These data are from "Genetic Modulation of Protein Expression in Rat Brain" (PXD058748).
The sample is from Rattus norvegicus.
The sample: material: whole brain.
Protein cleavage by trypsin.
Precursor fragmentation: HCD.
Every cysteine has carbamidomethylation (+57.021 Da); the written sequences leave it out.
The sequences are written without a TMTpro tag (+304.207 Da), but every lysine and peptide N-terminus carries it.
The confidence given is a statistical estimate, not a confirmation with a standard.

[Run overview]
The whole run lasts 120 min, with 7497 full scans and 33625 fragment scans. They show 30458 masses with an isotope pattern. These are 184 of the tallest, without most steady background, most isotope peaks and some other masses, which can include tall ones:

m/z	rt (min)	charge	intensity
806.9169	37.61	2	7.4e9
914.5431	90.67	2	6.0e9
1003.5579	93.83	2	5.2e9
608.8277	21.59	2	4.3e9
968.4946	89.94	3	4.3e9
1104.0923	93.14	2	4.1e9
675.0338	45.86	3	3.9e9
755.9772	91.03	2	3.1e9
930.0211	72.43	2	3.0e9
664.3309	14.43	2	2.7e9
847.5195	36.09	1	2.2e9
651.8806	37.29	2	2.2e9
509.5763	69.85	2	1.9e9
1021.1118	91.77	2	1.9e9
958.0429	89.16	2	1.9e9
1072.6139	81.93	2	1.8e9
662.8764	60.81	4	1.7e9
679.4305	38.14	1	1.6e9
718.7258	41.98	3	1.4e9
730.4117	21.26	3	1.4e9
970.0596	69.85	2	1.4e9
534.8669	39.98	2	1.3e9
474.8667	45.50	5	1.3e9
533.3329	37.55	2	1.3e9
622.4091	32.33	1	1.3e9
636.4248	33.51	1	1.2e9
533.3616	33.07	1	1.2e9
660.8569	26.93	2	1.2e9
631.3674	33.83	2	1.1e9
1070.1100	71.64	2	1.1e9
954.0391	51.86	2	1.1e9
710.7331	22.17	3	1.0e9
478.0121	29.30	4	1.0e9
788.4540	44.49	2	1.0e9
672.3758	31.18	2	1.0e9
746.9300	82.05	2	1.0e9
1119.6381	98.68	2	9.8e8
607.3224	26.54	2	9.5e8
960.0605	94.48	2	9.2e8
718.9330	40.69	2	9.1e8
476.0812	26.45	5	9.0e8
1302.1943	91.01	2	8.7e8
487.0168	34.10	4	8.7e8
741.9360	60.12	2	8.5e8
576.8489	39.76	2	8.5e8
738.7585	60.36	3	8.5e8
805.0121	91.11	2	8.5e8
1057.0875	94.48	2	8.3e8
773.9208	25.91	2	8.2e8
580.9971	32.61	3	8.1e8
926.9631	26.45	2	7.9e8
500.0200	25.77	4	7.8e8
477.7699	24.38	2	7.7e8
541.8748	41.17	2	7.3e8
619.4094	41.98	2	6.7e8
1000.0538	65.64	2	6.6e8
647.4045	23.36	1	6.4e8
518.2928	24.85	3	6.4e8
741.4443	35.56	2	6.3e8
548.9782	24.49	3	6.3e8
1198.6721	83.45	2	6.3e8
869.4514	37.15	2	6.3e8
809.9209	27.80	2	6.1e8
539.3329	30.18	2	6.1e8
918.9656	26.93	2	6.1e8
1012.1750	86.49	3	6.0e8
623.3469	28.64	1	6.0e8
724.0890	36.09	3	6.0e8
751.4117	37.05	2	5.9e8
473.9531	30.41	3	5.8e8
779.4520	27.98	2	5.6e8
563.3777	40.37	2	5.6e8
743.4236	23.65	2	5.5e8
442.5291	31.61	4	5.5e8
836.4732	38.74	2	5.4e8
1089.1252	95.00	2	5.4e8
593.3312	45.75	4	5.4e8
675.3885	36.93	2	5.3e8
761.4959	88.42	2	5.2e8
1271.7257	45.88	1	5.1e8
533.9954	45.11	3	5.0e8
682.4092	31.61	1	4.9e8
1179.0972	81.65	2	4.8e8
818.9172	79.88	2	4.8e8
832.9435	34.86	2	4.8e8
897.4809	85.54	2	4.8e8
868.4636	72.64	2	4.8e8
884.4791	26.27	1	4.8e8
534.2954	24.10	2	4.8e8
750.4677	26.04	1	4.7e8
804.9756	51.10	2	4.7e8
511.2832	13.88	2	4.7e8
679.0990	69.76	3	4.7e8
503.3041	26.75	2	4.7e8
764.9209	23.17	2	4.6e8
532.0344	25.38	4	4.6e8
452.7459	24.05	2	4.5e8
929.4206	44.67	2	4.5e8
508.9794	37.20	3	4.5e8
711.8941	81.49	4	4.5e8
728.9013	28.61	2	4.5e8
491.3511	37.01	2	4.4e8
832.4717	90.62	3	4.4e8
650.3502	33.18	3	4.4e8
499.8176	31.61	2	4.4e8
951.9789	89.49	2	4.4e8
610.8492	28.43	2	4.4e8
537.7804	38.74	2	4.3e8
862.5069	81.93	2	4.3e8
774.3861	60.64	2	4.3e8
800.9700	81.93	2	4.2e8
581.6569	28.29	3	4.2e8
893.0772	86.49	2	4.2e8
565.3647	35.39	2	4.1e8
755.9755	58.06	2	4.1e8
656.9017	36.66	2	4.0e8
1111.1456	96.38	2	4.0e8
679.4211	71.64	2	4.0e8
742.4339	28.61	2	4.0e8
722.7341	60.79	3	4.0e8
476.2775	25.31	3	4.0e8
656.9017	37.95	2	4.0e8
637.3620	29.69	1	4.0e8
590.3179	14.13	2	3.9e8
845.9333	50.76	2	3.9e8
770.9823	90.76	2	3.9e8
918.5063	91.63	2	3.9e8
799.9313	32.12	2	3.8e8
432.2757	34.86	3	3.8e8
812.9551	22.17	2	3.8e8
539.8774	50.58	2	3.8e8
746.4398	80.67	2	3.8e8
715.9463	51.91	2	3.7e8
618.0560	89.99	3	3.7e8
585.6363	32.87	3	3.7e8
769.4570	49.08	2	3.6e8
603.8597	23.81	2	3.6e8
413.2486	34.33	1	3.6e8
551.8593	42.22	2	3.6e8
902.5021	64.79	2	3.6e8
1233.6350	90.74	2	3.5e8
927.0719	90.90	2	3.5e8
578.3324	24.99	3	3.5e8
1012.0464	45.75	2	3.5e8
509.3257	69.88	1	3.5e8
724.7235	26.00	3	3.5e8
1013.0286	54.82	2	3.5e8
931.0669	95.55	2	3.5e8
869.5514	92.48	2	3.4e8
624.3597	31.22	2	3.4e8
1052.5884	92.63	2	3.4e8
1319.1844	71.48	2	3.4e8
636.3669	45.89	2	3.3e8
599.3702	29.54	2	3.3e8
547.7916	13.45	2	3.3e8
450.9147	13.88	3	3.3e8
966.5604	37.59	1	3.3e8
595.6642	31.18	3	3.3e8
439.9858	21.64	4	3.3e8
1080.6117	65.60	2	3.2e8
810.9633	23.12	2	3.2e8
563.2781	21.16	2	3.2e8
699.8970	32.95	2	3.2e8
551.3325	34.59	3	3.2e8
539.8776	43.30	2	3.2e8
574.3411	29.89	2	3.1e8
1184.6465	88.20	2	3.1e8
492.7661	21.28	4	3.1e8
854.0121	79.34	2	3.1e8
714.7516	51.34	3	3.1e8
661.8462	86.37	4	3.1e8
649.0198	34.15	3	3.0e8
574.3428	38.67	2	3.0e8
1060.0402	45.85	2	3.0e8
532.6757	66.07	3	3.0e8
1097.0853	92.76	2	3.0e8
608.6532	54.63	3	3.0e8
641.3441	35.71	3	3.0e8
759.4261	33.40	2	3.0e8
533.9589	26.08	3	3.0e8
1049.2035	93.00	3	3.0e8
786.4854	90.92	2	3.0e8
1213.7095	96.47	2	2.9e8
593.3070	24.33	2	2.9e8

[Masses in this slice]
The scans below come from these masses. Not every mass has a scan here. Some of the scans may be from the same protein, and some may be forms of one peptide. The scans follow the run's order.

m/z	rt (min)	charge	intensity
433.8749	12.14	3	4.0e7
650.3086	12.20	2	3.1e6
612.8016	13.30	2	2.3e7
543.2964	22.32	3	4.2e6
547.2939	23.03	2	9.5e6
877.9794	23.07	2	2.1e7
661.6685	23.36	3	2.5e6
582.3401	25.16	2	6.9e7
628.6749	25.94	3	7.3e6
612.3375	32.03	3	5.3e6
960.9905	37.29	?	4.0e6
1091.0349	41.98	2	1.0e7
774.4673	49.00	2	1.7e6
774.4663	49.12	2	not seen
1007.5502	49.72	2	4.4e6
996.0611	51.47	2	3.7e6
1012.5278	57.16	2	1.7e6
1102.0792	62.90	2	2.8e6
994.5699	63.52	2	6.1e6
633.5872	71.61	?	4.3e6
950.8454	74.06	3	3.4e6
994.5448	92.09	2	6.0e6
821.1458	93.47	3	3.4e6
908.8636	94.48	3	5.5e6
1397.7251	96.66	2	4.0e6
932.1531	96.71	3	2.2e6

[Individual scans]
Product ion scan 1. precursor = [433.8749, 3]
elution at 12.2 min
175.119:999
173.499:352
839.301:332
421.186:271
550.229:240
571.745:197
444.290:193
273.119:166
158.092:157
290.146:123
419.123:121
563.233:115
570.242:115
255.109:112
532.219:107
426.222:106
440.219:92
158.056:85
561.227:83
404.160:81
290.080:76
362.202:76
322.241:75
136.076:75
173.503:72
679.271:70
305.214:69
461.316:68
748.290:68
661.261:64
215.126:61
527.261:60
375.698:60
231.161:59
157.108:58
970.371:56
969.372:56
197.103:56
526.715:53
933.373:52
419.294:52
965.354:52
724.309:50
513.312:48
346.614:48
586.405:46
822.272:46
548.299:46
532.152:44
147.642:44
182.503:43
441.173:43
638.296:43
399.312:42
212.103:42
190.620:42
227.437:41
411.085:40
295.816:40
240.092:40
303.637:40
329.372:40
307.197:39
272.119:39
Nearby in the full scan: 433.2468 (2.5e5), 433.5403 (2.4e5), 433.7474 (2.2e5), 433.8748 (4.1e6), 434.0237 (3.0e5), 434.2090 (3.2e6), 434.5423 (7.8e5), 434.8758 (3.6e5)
Labelled peaks: 175.12 y1, 290.15 y2, 421.19 y3, 550.23 y4, 679.27 y5, 839.30 y6, 461.32 b1, 231.16 b1(2+), 375.70 b3(2+), 440.22 b4(2+), 157.11 y1-18, 158.09 y1-17, 273.12 y2-17, 404.16 y3-17, 532.22 y4-18, 661.26 y5-18, 822.27 y6-17, 290.08 internal CE, 419.12 internal CEE, 305.21 whole tag
Potential peptides:
  RCEEMDR: 99%

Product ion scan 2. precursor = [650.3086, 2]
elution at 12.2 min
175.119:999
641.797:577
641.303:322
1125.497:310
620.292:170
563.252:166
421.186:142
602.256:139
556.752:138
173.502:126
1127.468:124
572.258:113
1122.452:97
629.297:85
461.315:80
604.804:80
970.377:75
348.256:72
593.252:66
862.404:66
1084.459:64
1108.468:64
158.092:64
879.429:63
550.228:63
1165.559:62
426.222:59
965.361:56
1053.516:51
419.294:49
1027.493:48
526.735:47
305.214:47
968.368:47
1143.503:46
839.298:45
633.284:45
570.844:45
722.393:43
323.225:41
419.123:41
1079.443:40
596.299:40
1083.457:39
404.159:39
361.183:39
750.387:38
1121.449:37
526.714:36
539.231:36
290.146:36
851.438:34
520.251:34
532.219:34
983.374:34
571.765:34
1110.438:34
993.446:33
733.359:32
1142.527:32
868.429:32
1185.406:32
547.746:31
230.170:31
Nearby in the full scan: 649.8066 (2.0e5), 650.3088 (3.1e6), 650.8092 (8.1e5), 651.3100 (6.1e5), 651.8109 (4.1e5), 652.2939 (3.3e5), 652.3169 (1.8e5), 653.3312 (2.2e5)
The same neutral mass as scan 1, in a different charge state and at about the same time. Shared peaks include scan 1's b1, y1, y2, y3, y4 and y6.
Labelled peaks: 175.12 y1, 290.15 y2, 421.19 y3, 550.23 y4, 839.30 y6, 461.32 b1, 750.39 b3, 879.43 b4, 1125.50 b6, 563.25 b6(2+), 158.09 y1-17, 404.16 y3-17, 532.22 y4-18, 733.36 b3-17, 862.40 b4-17, 993.45 b5-17, 1108.47 b6-17, 722.39 a3, 851.44 a4, 641.30 prec-18(2+), 641.80 prec-17(2+), 419.12 internal CEE, 305.21 whole tag
Potential peptides:
  RCEEMDR: 95%

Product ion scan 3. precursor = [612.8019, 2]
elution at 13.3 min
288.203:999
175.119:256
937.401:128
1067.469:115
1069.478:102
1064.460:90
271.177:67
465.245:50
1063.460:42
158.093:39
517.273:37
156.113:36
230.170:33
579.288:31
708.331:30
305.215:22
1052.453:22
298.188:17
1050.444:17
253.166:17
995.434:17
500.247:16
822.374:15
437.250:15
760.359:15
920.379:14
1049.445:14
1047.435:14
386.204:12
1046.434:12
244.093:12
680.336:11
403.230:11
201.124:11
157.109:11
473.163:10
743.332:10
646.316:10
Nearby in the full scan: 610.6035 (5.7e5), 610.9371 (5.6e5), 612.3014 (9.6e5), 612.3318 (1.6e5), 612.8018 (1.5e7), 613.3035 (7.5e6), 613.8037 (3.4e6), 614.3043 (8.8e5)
Labelled peaks: 175.12 y1, 288.20 y2, 403.23 y3, 517.27 y4, 646.32 y5, 760.36 y6, 465.25 b1, 579.29 b2, 708.33 b3, 822.37 b4, 937.40 b5, 157.11 y1-18, 158.09 y1-17, 271.18 y2-17, 386.20 y3-17, 500.25 y4-17, 743.33 y6-17, 920.38 b5-17, 437.25 a1, 680.34 a3, 244.09 internal NE, 473.16 internal NEND, 305.22 whole tag
Potential peptides:
  CNENDIR: 99%

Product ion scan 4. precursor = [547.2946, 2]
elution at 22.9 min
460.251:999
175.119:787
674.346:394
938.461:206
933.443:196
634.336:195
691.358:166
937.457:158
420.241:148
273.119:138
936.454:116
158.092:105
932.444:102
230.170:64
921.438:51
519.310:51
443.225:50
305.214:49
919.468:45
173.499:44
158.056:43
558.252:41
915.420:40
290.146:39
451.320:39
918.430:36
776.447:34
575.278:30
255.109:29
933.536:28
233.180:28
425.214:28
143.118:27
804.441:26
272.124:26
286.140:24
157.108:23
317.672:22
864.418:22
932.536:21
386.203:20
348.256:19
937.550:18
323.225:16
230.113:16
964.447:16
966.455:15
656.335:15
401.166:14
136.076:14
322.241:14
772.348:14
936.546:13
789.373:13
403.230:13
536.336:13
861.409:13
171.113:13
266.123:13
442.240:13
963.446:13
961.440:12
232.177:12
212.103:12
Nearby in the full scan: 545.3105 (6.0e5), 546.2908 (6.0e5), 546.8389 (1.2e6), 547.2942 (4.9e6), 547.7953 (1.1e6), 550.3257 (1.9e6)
Labelled peaks: 175.12 y1, 290.15 y2, 403.23 y3, 460.25 y4, 575.28 y5, 674.35 y6, 420.24 b1, 519.31 b2, 634.34 b3, 691.36 b4, 804.44 b5, 919.47 b6, 157.11 y1-18, 158.09 y1-17, 273.12 y2-17, 386.20 y3-17, 442.24 y4-18, 443.23 y4-17, 558.25 y5-17, 656.34 y6-18, 776.45 a5, 143.12 internal GL-28, 171.11 internal GL, 272.12 internal VDG, 286.14 internal DGL, 401.17 internal DGLD, 305.21 whole tag
Potential peptides:
  DVDGLDR: 99%

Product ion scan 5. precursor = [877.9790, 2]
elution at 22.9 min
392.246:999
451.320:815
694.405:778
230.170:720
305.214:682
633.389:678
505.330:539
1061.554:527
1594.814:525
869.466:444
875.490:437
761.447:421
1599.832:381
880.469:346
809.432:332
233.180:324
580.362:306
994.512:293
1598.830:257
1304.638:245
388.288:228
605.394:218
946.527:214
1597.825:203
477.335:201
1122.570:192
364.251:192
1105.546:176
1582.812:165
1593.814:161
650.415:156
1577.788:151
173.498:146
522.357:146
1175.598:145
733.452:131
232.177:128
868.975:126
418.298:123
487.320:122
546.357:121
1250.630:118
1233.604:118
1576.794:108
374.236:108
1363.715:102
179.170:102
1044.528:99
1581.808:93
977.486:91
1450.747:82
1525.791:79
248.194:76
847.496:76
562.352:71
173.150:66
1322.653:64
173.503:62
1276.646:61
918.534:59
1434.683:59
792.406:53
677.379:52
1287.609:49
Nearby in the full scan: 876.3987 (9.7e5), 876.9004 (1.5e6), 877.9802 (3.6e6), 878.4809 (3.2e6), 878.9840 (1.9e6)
Labelled peaks: 451.32 y1, 580.36 y2, 694.41 y3, 809.43 y4, 880.47 y5, 994.51 y6, 1122.57 y7, 1250.63 y8, 1363.72 y9, 392.25 b1, 505.33 b2, 633.39 b3, 761.45 b4, 875.49 b5, 946.53 b6, 1061.55 b7, 1175.60 b8, 1304.64 b9, 562.35 y2-18, 677.38 y3-17, 792.41 y4-17, 977.49 y6-17, 1105.55 y7-17, 1233.60 y8-17, 487.32 b2-18, 1044.53 b7-17, 1287.61 b9-17, 364.25 a1, 477.34 a2, 605.39 a3, 733.45 a4, 847.50 a5, 918.53 a6, 1276.65 a9, 868.98 prec-18(2+), 869.47 prec-17(2+), 305.21 whole tag
Potential peptides:
  SLQQNADNEK: 99%

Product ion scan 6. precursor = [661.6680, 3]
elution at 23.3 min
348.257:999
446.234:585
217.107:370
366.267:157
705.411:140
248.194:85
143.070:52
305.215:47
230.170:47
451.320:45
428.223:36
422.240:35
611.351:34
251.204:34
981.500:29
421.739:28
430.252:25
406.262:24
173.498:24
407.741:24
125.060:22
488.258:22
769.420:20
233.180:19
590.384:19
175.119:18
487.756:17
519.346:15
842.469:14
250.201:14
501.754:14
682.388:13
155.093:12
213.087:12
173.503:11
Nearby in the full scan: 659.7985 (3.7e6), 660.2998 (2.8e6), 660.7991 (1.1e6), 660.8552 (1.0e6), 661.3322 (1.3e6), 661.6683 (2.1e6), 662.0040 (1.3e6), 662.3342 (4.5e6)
Labelled peaks: 451.32 y1, 611.35 y2, 682.39 y3, 769.42 y4, 981.50 y6, 406.26 b1, 519.35 b2, 590.38 b3, 705.41 b4, 842.47 b5, 421.74 b5(2+), 501.75 b6(2+), 305.22 whole tag
Potential peptides:
  TIADHCPDSACK: 90%

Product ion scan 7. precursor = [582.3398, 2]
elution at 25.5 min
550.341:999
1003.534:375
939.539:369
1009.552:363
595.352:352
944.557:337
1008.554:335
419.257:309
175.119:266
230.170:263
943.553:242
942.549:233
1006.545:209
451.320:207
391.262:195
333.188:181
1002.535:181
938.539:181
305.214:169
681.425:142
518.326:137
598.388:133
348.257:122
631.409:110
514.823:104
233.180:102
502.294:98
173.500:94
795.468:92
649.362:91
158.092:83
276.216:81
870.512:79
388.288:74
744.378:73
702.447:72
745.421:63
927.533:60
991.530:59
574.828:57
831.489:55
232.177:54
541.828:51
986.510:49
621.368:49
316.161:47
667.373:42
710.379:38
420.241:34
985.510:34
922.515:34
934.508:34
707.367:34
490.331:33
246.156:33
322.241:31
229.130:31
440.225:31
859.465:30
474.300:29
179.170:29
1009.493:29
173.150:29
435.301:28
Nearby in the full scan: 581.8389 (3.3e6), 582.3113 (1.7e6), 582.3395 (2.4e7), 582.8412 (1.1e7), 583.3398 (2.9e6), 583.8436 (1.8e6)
Labelled peaks: 175.12 y1, 246.16 y2, 333.19 y3, 745.42 y7, 419.26 b1, 518.33 b2, 631.41 b3, 702.45 b4, 831.49 b5, 158.09 y1-17, 229.13 y2-17, 316.16 y3-17, 391.26 a1, 490.33 a2, 305.21 whole tag
Potential peptides:
  NVLAESAR: 99%

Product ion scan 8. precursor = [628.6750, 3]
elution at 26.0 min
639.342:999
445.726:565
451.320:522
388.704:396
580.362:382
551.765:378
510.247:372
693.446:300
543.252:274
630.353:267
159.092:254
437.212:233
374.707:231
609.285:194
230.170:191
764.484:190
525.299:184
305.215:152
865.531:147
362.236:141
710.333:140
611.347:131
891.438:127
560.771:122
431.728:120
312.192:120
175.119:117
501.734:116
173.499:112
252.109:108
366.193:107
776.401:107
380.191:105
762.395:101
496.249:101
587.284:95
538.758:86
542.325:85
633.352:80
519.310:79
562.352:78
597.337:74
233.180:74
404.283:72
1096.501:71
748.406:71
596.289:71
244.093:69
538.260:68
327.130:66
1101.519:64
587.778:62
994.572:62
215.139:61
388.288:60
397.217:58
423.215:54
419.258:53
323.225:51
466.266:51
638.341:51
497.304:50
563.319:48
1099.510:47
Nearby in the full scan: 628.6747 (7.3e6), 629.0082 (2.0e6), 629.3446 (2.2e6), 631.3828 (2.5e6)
Labelled peaks: 451.32 y1, 580.36 y2, 693.45 y3, 764.48 y4, 865.53 y5, 994.57 y6, 362.24 b1, 525.30 b2, 639.34 b3, 776.40 b4, 388.70 b4(2+), 445.73 b5(2+), 510.25 b6(2+), 560.77 b7(2+), 596.29 b8(2+), 562.35 y2-18, 380.19 b4-17(2+), 437.21 b5-17(2+), 501.73 b6-17(2+), 551.77 b7-18(2+), 587.28 b8-18(2+), 587.78 b8-17(2+), 497.30 a2, 611.35 a3, 748.41 a4, 244.09 internal NE, 252.11 internal NH, 305.22 whole tag
Potential peptides:
  GYNHNETALEK: 99%

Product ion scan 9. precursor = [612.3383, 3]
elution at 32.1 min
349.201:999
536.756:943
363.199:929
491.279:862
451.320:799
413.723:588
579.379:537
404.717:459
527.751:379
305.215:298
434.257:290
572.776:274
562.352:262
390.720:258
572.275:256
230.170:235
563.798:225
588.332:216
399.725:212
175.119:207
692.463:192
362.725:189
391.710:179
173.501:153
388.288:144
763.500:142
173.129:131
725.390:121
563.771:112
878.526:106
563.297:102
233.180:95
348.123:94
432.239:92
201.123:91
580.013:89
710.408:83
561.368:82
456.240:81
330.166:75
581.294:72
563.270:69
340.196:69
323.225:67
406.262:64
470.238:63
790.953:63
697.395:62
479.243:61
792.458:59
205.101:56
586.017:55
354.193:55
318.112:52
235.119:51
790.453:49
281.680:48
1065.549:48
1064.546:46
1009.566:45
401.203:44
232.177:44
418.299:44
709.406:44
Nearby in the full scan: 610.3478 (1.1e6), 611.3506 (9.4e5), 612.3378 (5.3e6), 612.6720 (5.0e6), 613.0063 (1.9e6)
Labelled peaks: 451.32 y1, 579.38 y2, 692.46 y3, 763.50 y4, 878.53 y5, 1009.57 y6, 434.26 b1, 491.28 b2, 588.33 b3, 725.39 b4, 363.20 b4(2+), 413.72 b5(2+), 479.24 b6(2+), 536.76 b7(2+), 572.28 b8(2+), 561.37 y2-18, 562.35 y2-17, 281.68 y2-17(2+), 354.19 b4-18(2+), 404.72 b5-18(2+), 470.24 b6-18(2+), 527.75 b7-18(2+), 563.27 b8-18(2+), 406.26 a1, 697.40 a4, 235.12 internal PH, 318.11 internal MDA, 348.12 internal TMD, 305.22 whole tag, 572.78 b8(2+) 13C
Potential peptides:
  EGPHTMDAIQK: 99%

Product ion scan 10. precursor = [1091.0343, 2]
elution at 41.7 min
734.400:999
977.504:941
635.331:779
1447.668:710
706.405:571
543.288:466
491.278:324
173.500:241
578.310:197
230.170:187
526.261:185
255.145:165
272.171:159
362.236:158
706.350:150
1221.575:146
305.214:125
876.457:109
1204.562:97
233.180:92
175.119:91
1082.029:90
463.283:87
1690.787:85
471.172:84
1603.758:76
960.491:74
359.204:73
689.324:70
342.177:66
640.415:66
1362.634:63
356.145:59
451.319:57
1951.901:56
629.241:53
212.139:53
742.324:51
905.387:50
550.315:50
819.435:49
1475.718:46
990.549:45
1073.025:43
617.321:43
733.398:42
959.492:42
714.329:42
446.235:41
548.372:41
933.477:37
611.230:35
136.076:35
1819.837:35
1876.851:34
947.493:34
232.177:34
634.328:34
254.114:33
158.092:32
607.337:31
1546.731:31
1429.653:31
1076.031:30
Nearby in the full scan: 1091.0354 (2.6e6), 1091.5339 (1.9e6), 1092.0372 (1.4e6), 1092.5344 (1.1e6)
Labelled peaks: 175.12 y1, 272.17 y2, 359.20 y3, 446.24 y4, 543.29 y5, 706.35 y6, 819.44 y7, 876.46 y8, 977.50 y9, 1221.58 y11, 1447.67 y13, 1546.73 y14, 1603.76 y15, 1690.79 y16, 1819.84 y17, 362.24 b1, 491.28 b2, 578.31 b3, 635.33 b4, 734.40 b5, 960.49 b7, 1204.56 b9, 1362.63 b11, 1475.72 b12, 158.09 y1-17, 255.15 y2-17, 342.18 y3-17, 526.26 y5-17, 689.32 y6-17, 959.49 y9-18, 1429.65 y13-18, 617.32 b4-18, 463.28 a2, 550.32 a3, 607.34 a4, 706.41 a5, 1082.03 prec-18(2+), 356.15 internal PEE, 471.17 internal PEED, 629.24 internal PEEDTG, 136.08 imm(Y), 305.21 whole tag
Potential peptides:
  GESGVPEEDTGLYPSSPR: 99%

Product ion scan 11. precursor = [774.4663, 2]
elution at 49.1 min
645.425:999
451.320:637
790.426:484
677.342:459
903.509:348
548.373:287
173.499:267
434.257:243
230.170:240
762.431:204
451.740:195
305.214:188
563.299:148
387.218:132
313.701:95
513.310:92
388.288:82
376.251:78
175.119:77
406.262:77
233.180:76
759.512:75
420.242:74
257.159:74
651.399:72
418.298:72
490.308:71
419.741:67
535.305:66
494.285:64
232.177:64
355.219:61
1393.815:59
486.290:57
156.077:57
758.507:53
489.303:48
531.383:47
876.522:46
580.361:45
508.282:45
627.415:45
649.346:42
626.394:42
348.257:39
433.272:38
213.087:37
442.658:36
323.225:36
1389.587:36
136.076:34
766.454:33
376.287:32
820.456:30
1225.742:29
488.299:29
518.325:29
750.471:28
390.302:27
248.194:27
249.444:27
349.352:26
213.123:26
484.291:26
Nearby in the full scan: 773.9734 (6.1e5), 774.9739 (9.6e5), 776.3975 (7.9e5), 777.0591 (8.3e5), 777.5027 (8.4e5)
Labelled peaks: 451.32 y1, 548.37 y2, 645.43 y3, 758.51 y4, 434.26 b1, 563.30 b2, 677.34 b3, 790.43 b4, 903.51 b5, 627.42 y3-18, 406.26 a1, 535.31 a2, 649.35 a3, 762.43 a4, 305.21 whole tag
Potential peptides:
  EENIIPPK: 99%

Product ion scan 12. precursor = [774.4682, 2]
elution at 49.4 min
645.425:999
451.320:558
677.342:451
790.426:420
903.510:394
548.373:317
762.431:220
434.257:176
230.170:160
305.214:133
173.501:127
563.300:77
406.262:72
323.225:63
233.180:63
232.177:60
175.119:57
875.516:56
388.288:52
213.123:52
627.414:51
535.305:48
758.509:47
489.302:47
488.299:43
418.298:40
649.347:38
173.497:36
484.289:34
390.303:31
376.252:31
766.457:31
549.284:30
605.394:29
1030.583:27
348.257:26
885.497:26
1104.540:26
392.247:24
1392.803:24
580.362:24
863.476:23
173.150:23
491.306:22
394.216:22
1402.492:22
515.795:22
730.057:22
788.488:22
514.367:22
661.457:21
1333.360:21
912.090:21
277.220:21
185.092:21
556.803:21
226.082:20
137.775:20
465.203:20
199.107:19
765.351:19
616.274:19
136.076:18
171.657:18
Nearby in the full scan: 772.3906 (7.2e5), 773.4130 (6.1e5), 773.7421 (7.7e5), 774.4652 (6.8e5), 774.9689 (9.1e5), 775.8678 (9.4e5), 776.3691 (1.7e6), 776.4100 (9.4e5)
Same precursor as scan 11 and at about the same time. The peaks in common include scan 11's b2, b3, b4, b5, y1, y2, y3 and y4.
Labelled peaks: 451.32 y1, 548.37 y2, 645.43 y3, 758.51 y4, 434.26 b1, 563.30 b2, 677.34 b3, 790.43 b4, 903.51 b5, 627.41 y3-18, 885.50 b5-18, 406.26 a1, 535.31 a2, 649.35 a3, 762.43 a4, 875.52 a5, 305.21 whole tag
Potential peptides:
  EENIIPPK: 99%

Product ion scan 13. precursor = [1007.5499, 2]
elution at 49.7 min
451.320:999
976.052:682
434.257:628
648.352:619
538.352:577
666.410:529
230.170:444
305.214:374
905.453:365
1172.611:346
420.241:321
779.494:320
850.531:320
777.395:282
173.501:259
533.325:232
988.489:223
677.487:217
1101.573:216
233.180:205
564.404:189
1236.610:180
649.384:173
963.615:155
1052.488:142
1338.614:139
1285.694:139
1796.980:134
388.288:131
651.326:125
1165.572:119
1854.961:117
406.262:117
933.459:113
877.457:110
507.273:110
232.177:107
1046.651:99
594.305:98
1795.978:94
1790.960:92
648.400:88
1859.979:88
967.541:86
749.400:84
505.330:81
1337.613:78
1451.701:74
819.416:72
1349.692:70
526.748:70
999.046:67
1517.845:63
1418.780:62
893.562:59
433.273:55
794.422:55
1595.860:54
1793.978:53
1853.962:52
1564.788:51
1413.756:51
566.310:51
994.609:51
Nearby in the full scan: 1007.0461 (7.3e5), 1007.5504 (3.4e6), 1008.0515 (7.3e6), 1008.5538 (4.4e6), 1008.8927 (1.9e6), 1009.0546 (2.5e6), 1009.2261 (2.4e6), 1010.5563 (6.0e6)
Labelled peaks: 451.32 y1, 564.40 y2, 677.49 y3, 893.56 y5, 994.61 y6, 420.24 b1, 507.27 b2, 594.31 b3, 651.33 b4, 819.42 b6, 933.46 b7, 1337.61 b11, 566.31 a3, 999.05 prec-17(2+), 305.21 whole tag
Potential peptides:
  DSSGPANSTTDLLK: 99%
Further peaks fit a co-eluting peptide: EVDEQM(+15.99)LAIQSK, 2+, precursor 1008.05. Ions: 533.33 b2, 538.35 y2, 648.35 b3, 666.41 y3, 777.40 b4, 779.49 y4, 850.53 y5, 905.45 b5, 963.62 y6, 1052.49 b6, 1165.57 b7, 1236.61 b8, 1349.69 b9, 1564.79 b11

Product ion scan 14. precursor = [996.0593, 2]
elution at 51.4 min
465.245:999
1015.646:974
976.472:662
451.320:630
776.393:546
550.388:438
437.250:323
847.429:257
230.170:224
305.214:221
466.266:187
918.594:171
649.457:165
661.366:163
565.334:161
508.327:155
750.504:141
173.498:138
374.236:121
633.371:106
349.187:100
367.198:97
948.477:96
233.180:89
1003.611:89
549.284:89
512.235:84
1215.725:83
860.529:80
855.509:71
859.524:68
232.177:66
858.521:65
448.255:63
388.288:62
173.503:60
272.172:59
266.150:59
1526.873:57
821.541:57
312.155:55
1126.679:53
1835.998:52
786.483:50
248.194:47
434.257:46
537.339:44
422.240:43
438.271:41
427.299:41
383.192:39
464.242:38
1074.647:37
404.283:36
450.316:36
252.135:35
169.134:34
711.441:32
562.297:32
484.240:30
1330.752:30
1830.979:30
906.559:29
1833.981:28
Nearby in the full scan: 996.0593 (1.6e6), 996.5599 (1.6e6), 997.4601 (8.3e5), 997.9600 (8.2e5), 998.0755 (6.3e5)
Labelled peaks: 451.32 y1, 550.39 y2, 649.46 y3, 750.50 y4, 821.54 y5, 918.59 y6, 1015.65 y7, 508.33 y7(2+), 1215.73 y9, 1330.75 y10, 1526.87 y12, 465.25 b1, 562.30 b2, 661.37 b3, 776.39 b4, 847.43 b5, 976.47 b6, 1126.68 y8-18, 437.25 a1, 633.37 a3, 948.48 a6, 266.15 internal PPA, 312.16 internal PVD, 367.20 internal PPAT, 383.19 internal PVDA, 466.27 internal PPATV, 512.24 internal PVDAE, 565.33 internal PPATVV, 305.21 whole tag
Potential peptides:
  CPVDAEPPATVVK: 99%

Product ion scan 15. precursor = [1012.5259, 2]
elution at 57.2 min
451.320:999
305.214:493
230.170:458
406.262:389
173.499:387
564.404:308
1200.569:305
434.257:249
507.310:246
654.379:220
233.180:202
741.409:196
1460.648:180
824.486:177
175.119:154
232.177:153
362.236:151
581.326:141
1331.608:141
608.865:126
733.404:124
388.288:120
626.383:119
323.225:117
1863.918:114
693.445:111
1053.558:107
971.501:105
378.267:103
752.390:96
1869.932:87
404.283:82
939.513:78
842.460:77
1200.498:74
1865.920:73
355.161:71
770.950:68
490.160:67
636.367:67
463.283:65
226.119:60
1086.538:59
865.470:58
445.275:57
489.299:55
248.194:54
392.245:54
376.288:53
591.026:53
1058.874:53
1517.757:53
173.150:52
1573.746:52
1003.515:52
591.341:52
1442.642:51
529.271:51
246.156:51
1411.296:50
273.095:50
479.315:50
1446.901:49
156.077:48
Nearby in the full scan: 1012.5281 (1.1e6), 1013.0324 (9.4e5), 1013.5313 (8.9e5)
Labelled peaks: 451.32 y1, 564.40 y2, 693.45 y3, 824.49 y4, 939.51 y5, 1053.56 y6, 1517.76 y10, 406.26 b1, 507.31 b2, 654.38 b3, 741.41 b4, 842.46 b5, 971.50 b6, 1200.57 b8, 1331.61 b9, 1460.65 b10, 1573.75 b11, 489.30 b2-18, 636.37 b3-18, 1442.64 b10-18, 378.27 a1, 479.32 a2, 626.38 a3, 1003.52 prec-18(2+), 490.16 internal ENDM, 305.21 whole tag
Potential peptides:
  TTFSTENDMEIK: 99%

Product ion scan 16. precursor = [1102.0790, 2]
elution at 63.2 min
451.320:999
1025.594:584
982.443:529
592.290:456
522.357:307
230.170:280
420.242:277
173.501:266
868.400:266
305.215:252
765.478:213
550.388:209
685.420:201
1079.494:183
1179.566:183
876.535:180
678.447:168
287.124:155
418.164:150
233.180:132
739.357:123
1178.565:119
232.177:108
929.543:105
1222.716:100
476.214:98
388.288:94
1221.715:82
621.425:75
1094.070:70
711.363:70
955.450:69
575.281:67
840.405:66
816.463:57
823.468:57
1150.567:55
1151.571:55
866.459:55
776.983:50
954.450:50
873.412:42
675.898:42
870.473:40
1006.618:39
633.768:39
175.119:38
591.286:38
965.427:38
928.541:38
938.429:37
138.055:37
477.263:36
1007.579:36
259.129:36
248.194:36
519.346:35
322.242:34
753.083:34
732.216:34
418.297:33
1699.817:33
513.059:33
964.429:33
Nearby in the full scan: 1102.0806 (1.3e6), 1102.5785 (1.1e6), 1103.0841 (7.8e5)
Labelled peaks: 451.32 y1, 550.39 y2, 621.43 y3, 678.45 y4, 765.48 y5, 928.54 y6, 1025.59 y7, 1221.72 y9, 420.24 b1, 477.26 b2, 592.29 b3, 739.36 b4, 868.40 b5, 982.44 b6, 1079.49 b7, 1178.57 b8, 1007.58 y7-18, 964.43 b6-18, 711.36 a4, 840.41 a5, 954.45 a6, 1150.57 a8, 476.21 internal PYSGA, 575.28 internal PYSGAV, 305.22 whole tag, 965.43 b6-18 13C, 1151.57 a8 13C, 1222.72 y9 13C
Potential peptides:
  DGDFENPVPYSGAVK: 99%

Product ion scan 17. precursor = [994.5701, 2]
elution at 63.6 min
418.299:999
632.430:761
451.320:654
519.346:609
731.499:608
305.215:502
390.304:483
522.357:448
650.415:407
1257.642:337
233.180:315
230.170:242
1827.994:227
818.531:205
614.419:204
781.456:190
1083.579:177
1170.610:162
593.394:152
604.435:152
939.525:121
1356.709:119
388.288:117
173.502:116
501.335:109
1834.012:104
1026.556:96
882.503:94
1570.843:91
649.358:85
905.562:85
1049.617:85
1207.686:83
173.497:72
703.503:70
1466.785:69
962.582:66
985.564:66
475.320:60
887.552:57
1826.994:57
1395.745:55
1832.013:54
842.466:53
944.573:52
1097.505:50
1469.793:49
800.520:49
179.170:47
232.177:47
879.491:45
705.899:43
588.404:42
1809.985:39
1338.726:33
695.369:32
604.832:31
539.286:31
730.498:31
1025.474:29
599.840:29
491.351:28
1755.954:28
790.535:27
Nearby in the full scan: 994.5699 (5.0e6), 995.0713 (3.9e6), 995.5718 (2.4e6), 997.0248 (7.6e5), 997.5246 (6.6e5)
Labelled peaks: 451.32 y1, 522.36 y2, 593.39 y3, 650.42 y4, 781.46 y5, 882.50 y6, 939.53 y7, 1026.56 y8, 1083.58 y9, 1170.61 y10, 1257.64 y11, 1356.71 y12, 1469.79 y13, 1570.84 y14, 418.30 b1, 519.35 b2, 632.43 b3, 731.50 b4, 818.53 b5, 905.56 b6, 962.58 b7, 1049.62 b8, 1207.69 b10, 1338.73 b11, 1395.75 b12, 1466.79 b13, 501.34 b2-18, 614.42 b3-18, 800.52 b5-18, 887.55 b6-18, 944.57 b7-18, 390.30 a1, 491.35 a2, 604.44 a3, 703.50 a4, 790.54 a5, 985.56 prec-18(2+), 305.22 whole tag
Potential peptides:
  ITLVSSGSGTMGAAK: 99%

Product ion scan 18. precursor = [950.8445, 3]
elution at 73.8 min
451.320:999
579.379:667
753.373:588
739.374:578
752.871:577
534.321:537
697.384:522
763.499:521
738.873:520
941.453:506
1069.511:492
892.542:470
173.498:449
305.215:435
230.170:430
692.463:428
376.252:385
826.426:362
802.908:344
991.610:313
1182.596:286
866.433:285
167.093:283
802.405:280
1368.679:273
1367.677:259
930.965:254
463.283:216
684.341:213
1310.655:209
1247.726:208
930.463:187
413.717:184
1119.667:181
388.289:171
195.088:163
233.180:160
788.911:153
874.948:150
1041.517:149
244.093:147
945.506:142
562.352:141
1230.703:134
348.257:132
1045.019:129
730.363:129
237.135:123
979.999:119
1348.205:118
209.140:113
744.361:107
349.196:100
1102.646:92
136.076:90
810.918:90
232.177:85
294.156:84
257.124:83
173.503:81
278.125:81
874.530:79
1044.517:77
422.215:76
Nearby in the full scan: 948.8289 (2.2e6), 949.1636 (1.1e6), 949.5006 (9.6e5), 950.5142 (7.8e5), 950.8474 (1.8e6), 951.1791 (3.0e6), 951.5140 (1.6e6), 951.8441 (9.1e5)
Labelled peaks: 451.32 y1, 579.38 y2, 692.46 y3, 763.50 y4, 892.54 y5, 991.61 y6, 1119.67 y7, 1247.73 y8, 376.25 b1, 463.28 b2, 534.32 b3, 697.38 b4, 826.43 b5, 941.45 b6, 1069.51 b7, 1182.60 b8, 1310.66 b9, 1367.68 b10, 752.87 b11(2+), 802.41 b12(2+), 866.43 b13(2+), 930.46 b14(2+), 980.00 b15(2+), 1044.52 b16(2+), 562.35 y2-17, 874.53 y5-18, 1102.65 y7-17, 1230.70 y8-17, 744.36 b11-17(2+), 348.26 a1, 1041.52 a7, 167.09 internal GH-28, 195.09 internal GH, 209.14 internal HV-28, 237.14 internal HV, 244.09 internal DQ, 257.12 internal QQ, 294.16 internal GHV, 422.22 internal QGHV, 136.08 imm(Y), 305.22 whole tag, 753.37 b11(2+) 13C, 802.91 b12(2+) 13C, 930.97 b14(2+) 13C, 1045.02 b16(2+) 13C, 1368.68 b10 13C
Potential peptides:
  ASAYEDQLQGHVQQVEALQK: 99%

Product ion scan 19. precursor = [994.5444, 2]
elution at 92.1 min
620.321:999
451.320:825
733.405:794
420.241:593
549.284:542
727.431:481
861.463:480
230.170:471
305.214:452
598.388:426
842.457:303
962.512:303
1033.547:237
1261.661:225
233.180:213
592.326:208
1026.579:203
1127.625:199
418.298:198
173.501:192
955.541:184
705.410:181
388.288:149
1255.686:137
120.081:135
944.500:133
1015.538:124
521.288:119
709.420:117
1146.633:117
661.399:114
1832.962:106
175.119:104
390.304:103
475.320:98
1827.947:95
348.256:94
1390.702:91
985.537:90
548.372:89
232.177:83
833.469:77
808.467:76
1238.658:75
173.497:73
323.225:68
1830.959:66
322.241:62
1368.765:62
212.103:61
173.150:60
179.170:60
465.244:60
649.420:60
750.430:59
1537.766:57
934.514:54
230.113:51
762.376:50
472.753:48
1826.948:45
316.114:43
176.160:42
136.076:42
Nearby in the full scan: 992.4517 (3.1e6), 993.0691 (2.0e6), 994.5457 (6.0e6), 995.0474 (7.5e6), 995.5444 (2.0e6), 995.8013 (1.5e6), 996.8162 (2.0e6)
Labelled peaks: 451.32 y1, 598.39 y2, 727.43 y3, 842.46 y4, 955.54 y5, 1026.58 y6, 1127.63 y7, 1255.69 y8, 1368.77 y9, 420.24 b1, 549.28 b2, 620.32 b3, 733.41 b4, 861.46 b5, 962.51 b6, 1033.55 b7, 1146.63 b8, 1261.66 b9, 1390.70 b10, 1537.77 b11, 709.42 y3-18, 1238.66 y8-17, 944.50 b6-18, 1015.54 b7-18, 521.29 a2, 592.33 a3, 705.41 a4, 833.47 a5, 934.51 a6, 985.54 prec-18(2+), 212.10 internal QT-18, 230.11 internal QT, 120.08 imm(F), 305.21 whole tag
Potential peptides:
  DEAIQTALDEFK: 99%

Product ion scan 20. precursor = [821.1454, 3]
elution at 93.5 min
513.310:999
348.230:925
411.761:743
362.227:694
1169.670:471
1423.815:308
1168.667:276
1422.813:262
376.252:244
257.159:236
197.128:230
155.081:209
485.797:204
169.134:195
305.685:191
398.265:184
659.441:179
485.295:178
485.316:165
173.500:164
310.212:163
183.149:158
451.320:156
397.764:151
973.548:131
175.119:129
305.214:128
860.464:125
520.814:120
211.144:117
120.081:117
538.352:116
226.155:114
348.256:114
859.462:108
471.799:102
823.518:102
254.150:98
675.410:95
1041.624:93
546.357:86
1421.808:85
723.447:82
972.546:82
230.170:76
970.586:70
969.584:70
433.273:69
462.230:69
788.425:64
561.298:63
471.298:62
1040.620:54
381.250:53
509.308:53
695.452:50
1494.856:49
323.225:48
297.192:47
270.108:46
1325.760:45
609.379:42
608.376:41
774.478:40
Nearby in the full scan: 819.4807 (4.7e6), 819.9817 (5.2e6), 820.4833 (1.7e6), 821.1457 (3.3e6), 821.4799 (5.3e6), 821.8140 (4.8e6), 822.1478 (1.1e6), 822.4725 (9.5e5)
Labelled peaks: 175.12 y1, 462.23 y4, 561.30 y5, 788.43 y7, 859.46 y8, 972.55 y9, 1168.67 y11, 1421.81 y14, 376.25 b1, 513.31 b2, 257.16 b2(2+), 305.69 b3(2+), 723.45 b4, 362.23 b4(2+), 411.76 b5(2+), 969.58 b6, 485.30 b6(2+), 1040.62 b7, 520.81 b7(2+), 348.26 a1, 485.32 a2, 695.45 a4, 155.08 internal PG, 169.13 internal VP-28, 183.15 internal PL-28, 197.13 internal VP, 211.14 internal PL, 254.15 internal PGV, 310.21 internal PLV, 381.25 internal PVIA, 509.31 internal PVIAQ, 608.38 internal PVIAQV, 120.08 imm(F), 305.21 whole tag, 485.80 b6(2+) 13C, 970.59 b6 13C
Potential peptides:
  AHPLVFAPGVPVIAQVVGTER: 99%

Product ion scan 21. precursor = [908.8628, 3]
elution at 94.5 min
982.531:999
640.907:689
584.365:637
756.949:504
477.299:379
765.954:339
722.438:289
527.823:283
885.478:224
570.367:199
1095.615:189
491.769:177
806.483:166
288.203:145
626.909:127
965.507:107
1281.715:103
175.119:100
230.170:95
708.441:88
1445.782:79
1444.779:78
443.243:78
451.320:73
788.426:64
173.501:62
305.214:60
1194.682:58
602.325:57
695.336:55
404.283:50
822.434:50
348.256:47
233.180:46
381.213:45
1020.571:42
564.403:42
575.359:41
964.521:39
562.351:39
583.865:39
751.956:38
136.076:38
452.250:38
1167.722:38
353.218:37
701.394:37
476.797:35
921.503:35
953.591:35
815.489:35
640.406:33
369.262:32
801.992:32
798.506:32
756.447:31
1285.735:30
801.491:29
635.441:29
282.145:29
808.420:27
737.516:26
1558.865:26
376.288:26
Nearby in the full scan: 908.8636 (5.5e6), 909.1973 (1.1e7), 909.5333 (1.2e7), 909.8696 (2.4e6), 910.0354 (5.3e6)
Labelled peaks: 175.12 y1, 288.20 y2, 602.33 y5, 701.39 y6, 788.43 y7, 885.48 y8, 443.24 y8(2+), 982.53 y9, 491.77 y9(2+), 1095.62 y10, 1194.68 y11, 1281.72 y12, 1444.78 y13, 737.52 b1, 369.26 b1(2+), 953.59 b3, 477.30 b3(2+), 527.82 b4(2+), 1167.72 b5, 584.37 b5(2+), 640.91 b6(2+), 722.44 b7(2+), 765.95 b8(2+), 815.49 b9(2+), 964.52 y9-18, 965.51 y9-17, 575.36 b5-18(2+), 756.95 b8-18(2+), 806.48 b9-18(2+), 282.15 internal PPS, 381.21 internal PPSV, 452.25 internal PPSVA, 136.08 imm(Y), 305.21 whole tag, 1445.78 y13 13C
Potential peptides:
  KTDTLLYSVLPPSVANELR: 99%

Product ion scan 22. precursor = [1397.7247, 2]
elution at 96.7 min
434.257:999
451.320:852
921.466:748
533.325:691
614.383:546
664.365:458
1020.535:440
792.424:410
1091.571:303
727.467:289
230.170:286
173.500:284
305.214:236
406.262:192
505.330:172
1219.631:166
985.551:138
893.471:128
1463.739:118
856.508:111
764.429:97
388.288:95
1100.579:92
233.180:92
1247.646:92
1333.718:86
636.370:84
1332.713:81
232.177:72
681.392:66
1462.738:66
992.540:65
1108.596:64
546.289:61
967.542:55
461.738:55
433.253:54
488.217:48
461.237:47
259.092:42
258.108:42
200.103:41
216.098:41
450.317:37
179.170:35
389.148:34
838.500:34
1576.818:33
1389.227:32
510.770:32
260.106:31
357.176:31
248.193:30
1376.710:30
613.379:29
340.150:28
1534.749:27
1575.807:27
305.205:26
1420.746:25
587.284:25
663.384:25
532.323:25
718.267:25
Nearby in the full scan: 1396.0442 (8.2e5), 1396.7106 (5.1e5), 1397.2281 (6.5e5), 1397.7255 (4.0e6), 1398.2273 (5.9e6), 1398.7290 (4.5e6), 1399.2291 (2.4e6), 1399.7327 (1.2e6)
Labelled peaks: 451.32 y1, 614.38 y2, 727.47 y3, 856.51 y4, 985.55 y5, 1100.58 y6, 1247.65 y7, 1462.74 y9, 434.26 b1, 533.33 b2, 664.37 b3, 792.42 b4, 921.47 b5, 1020.54 b6, 1091.57 b7, 1219.63 b8, 1332.71 b9, 838.50 y4-18, 967.54 y5-18, 406.26 a1, 505.33 a2, 636.37 a3, 764.43 a4, 893.47 a5, 992.54 a6, 200.10 internal AQ, 216.10 internal SQ, 258.11 internal QE, 259.09 internal EE, 260.11 internal MQ, 357.18 internal QEV, 389.15 internal MQE, 488.22 internal VMQE, 305.21 whole tag, 1333.72 b9 13C
Potential peptides:
  EVMQEVAQLSQFDEELYK: 99%

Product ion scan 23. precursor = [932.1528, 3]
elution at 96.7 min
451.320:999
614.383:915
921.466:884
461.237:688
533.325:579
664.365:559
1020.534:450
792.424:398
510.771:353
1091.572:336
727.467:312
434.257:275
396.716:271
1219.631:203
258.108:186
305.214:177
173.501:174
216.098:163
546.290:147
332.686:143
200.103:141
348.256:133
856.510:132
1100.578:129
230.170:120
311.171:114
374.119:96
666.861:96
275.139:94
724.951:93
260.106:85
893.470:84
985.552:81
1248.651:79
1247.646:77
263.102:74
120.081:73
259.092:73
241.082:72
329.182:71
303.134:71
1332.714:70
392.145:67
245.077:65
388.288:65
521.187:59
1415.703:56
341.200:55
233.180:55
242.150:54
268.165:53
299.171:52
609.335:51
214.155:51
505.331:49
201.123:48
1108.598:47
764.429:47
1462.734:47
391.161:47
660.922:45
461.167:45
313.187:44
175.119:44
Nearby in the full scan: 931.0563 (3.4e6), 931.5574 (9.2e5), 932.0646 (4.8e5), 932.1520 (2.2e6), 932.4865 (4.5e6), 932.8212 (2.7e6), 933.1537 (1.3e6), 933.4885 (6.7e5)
The same neutral mass as scan 22, at another charge and at about the same time. Shared peaks include that scan's y1, y2, y3, y4, y5, y6, y7 and y9.
Labelled peaks: 451.32 y1, 614.38 y2, 727.47 y3, 856.51 y4, 985.55 y5, 1100.58 y6, 1247.65 y7, 1462.73 y9, 434.26 b1, 533.33 b2, 664.37 b3, 792.42 b4, 921.47 b5, 1020.53 b6, 1091.57 b7, 1219.63 b8, 1332.71 b9, 505.33 a2, 764.43 a4, 893.47 a5, 200.10 internal AQ, 201.12 internal LS, 214.16 internal QL-28, 216.10 internal SQ, 241.08 internal EE-18, 242.15 internal QL, 245.08 internal DE, 258.11 internal QE, 259.09 internal EE, 260.11 internal MQ, 263.10 internal FD, 299.17 internal VAQ, 311.17 internal QLS-18, 313.19 internal AQL, 329.18 internal QLS, 374.12 internal DEE, 391.16 internal QFD, 392.15 internal FDE, 521.19 internal FDEE, 120.08 imm(F), 305.21 whole tag, 1248.65 y7 13C
Potential peptides:
  EVMQEVAQLSQFDEELYK: 99%

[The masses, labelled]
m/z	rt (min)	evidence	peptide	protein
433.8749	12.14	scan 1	RCEEMDR	Atp6v0a1
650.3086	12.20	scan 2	RCEEMDR	Atp6v0a1
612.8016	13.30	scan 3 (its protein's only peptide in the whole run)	CNENDIR	Celf2 (rests on one peptide)
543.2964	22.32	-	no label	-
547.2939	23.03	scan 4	DVDGLDR	Ctnna1
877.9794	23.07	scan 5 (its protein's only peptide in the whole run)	SLQQNADNEK	Ptprn2 (rests on one peptide)
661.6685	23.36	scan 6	TIADHCPDSACK	Ctnna1
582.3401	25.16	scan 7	NVLAESAR	ES1 protein homolog, mitochondrial (P56571)
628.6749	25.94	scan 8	GYNHNETALEK	Adgrl3
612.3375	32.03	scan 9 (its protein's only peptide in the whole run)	EGPHTMDAIQK	Dmd (rests on one peptide)
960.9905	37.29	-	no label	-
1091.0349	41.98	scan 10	GESGVPEEDTGLYPSSPR	Lysmd1
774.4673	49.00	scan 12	EENIIPPK	Mprip
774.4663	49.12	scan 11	EENIIPPK	Mprip
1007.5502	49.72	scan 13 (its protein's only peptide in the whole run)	DSSGPANSTTDLLK	Tns1 (rests on one peptide)
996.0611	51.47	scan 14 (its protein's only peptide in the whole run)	CPVDAEPPATVVK	Igsf9b (rests on one peptide)
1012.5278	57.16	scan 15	TTFSTENDMEIK	Rb1cc1
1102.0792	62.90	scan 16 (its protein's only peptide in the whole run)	DGDFENPVPYSGAVK	Erp29 (rests on one peptide)
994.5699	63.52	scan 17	ITLVSSGSGTMGAAK	Flot1
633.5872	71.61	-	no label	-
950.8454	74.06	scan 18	ASAYEDQLQGHVQQVEALQK	Mprip
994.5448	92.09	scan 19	DEAIQTALDEFK	Rb1cc1
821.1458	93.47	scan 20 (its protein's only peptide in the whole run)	AHPLVFAPGVPVIAQVVGTER	Pld2 (rests on one peptide)
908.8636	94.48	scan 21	KTDTLLYSVLPPSVANELR	Gucy1b1
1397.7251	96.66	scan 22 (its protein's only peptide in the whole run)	EVMQEVAQLSQFDEELYK	Sars1 (rests on one peptide)
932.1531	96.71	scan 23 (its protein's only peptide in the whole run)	EVMQEVAQLSQFDEELYK	Sars1 (rests on one peptide)

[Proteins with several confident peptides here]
- Scans 4 and 6: 2 peptides of Catenin alpha-1 (Ctnna1, Q5U302). These scans cover residues 550-556 and 778-789 of its 922 residues.
- Scans 11, 12 and 18: 2 peptides of Myosin phosphatase Rho interacting protein (Mprip, A0A0G2JUR5). These scans cover residues 1051-1070 and 1286-1293 of its 2428 residues.
- Scans 15 and 19: 2 peptides of RB1-inducible coiled-coil protein 1 (Rb1cc1, D3ZHK4). These scans cover residues 90-101 and 1235-1246 of its 1588 residues.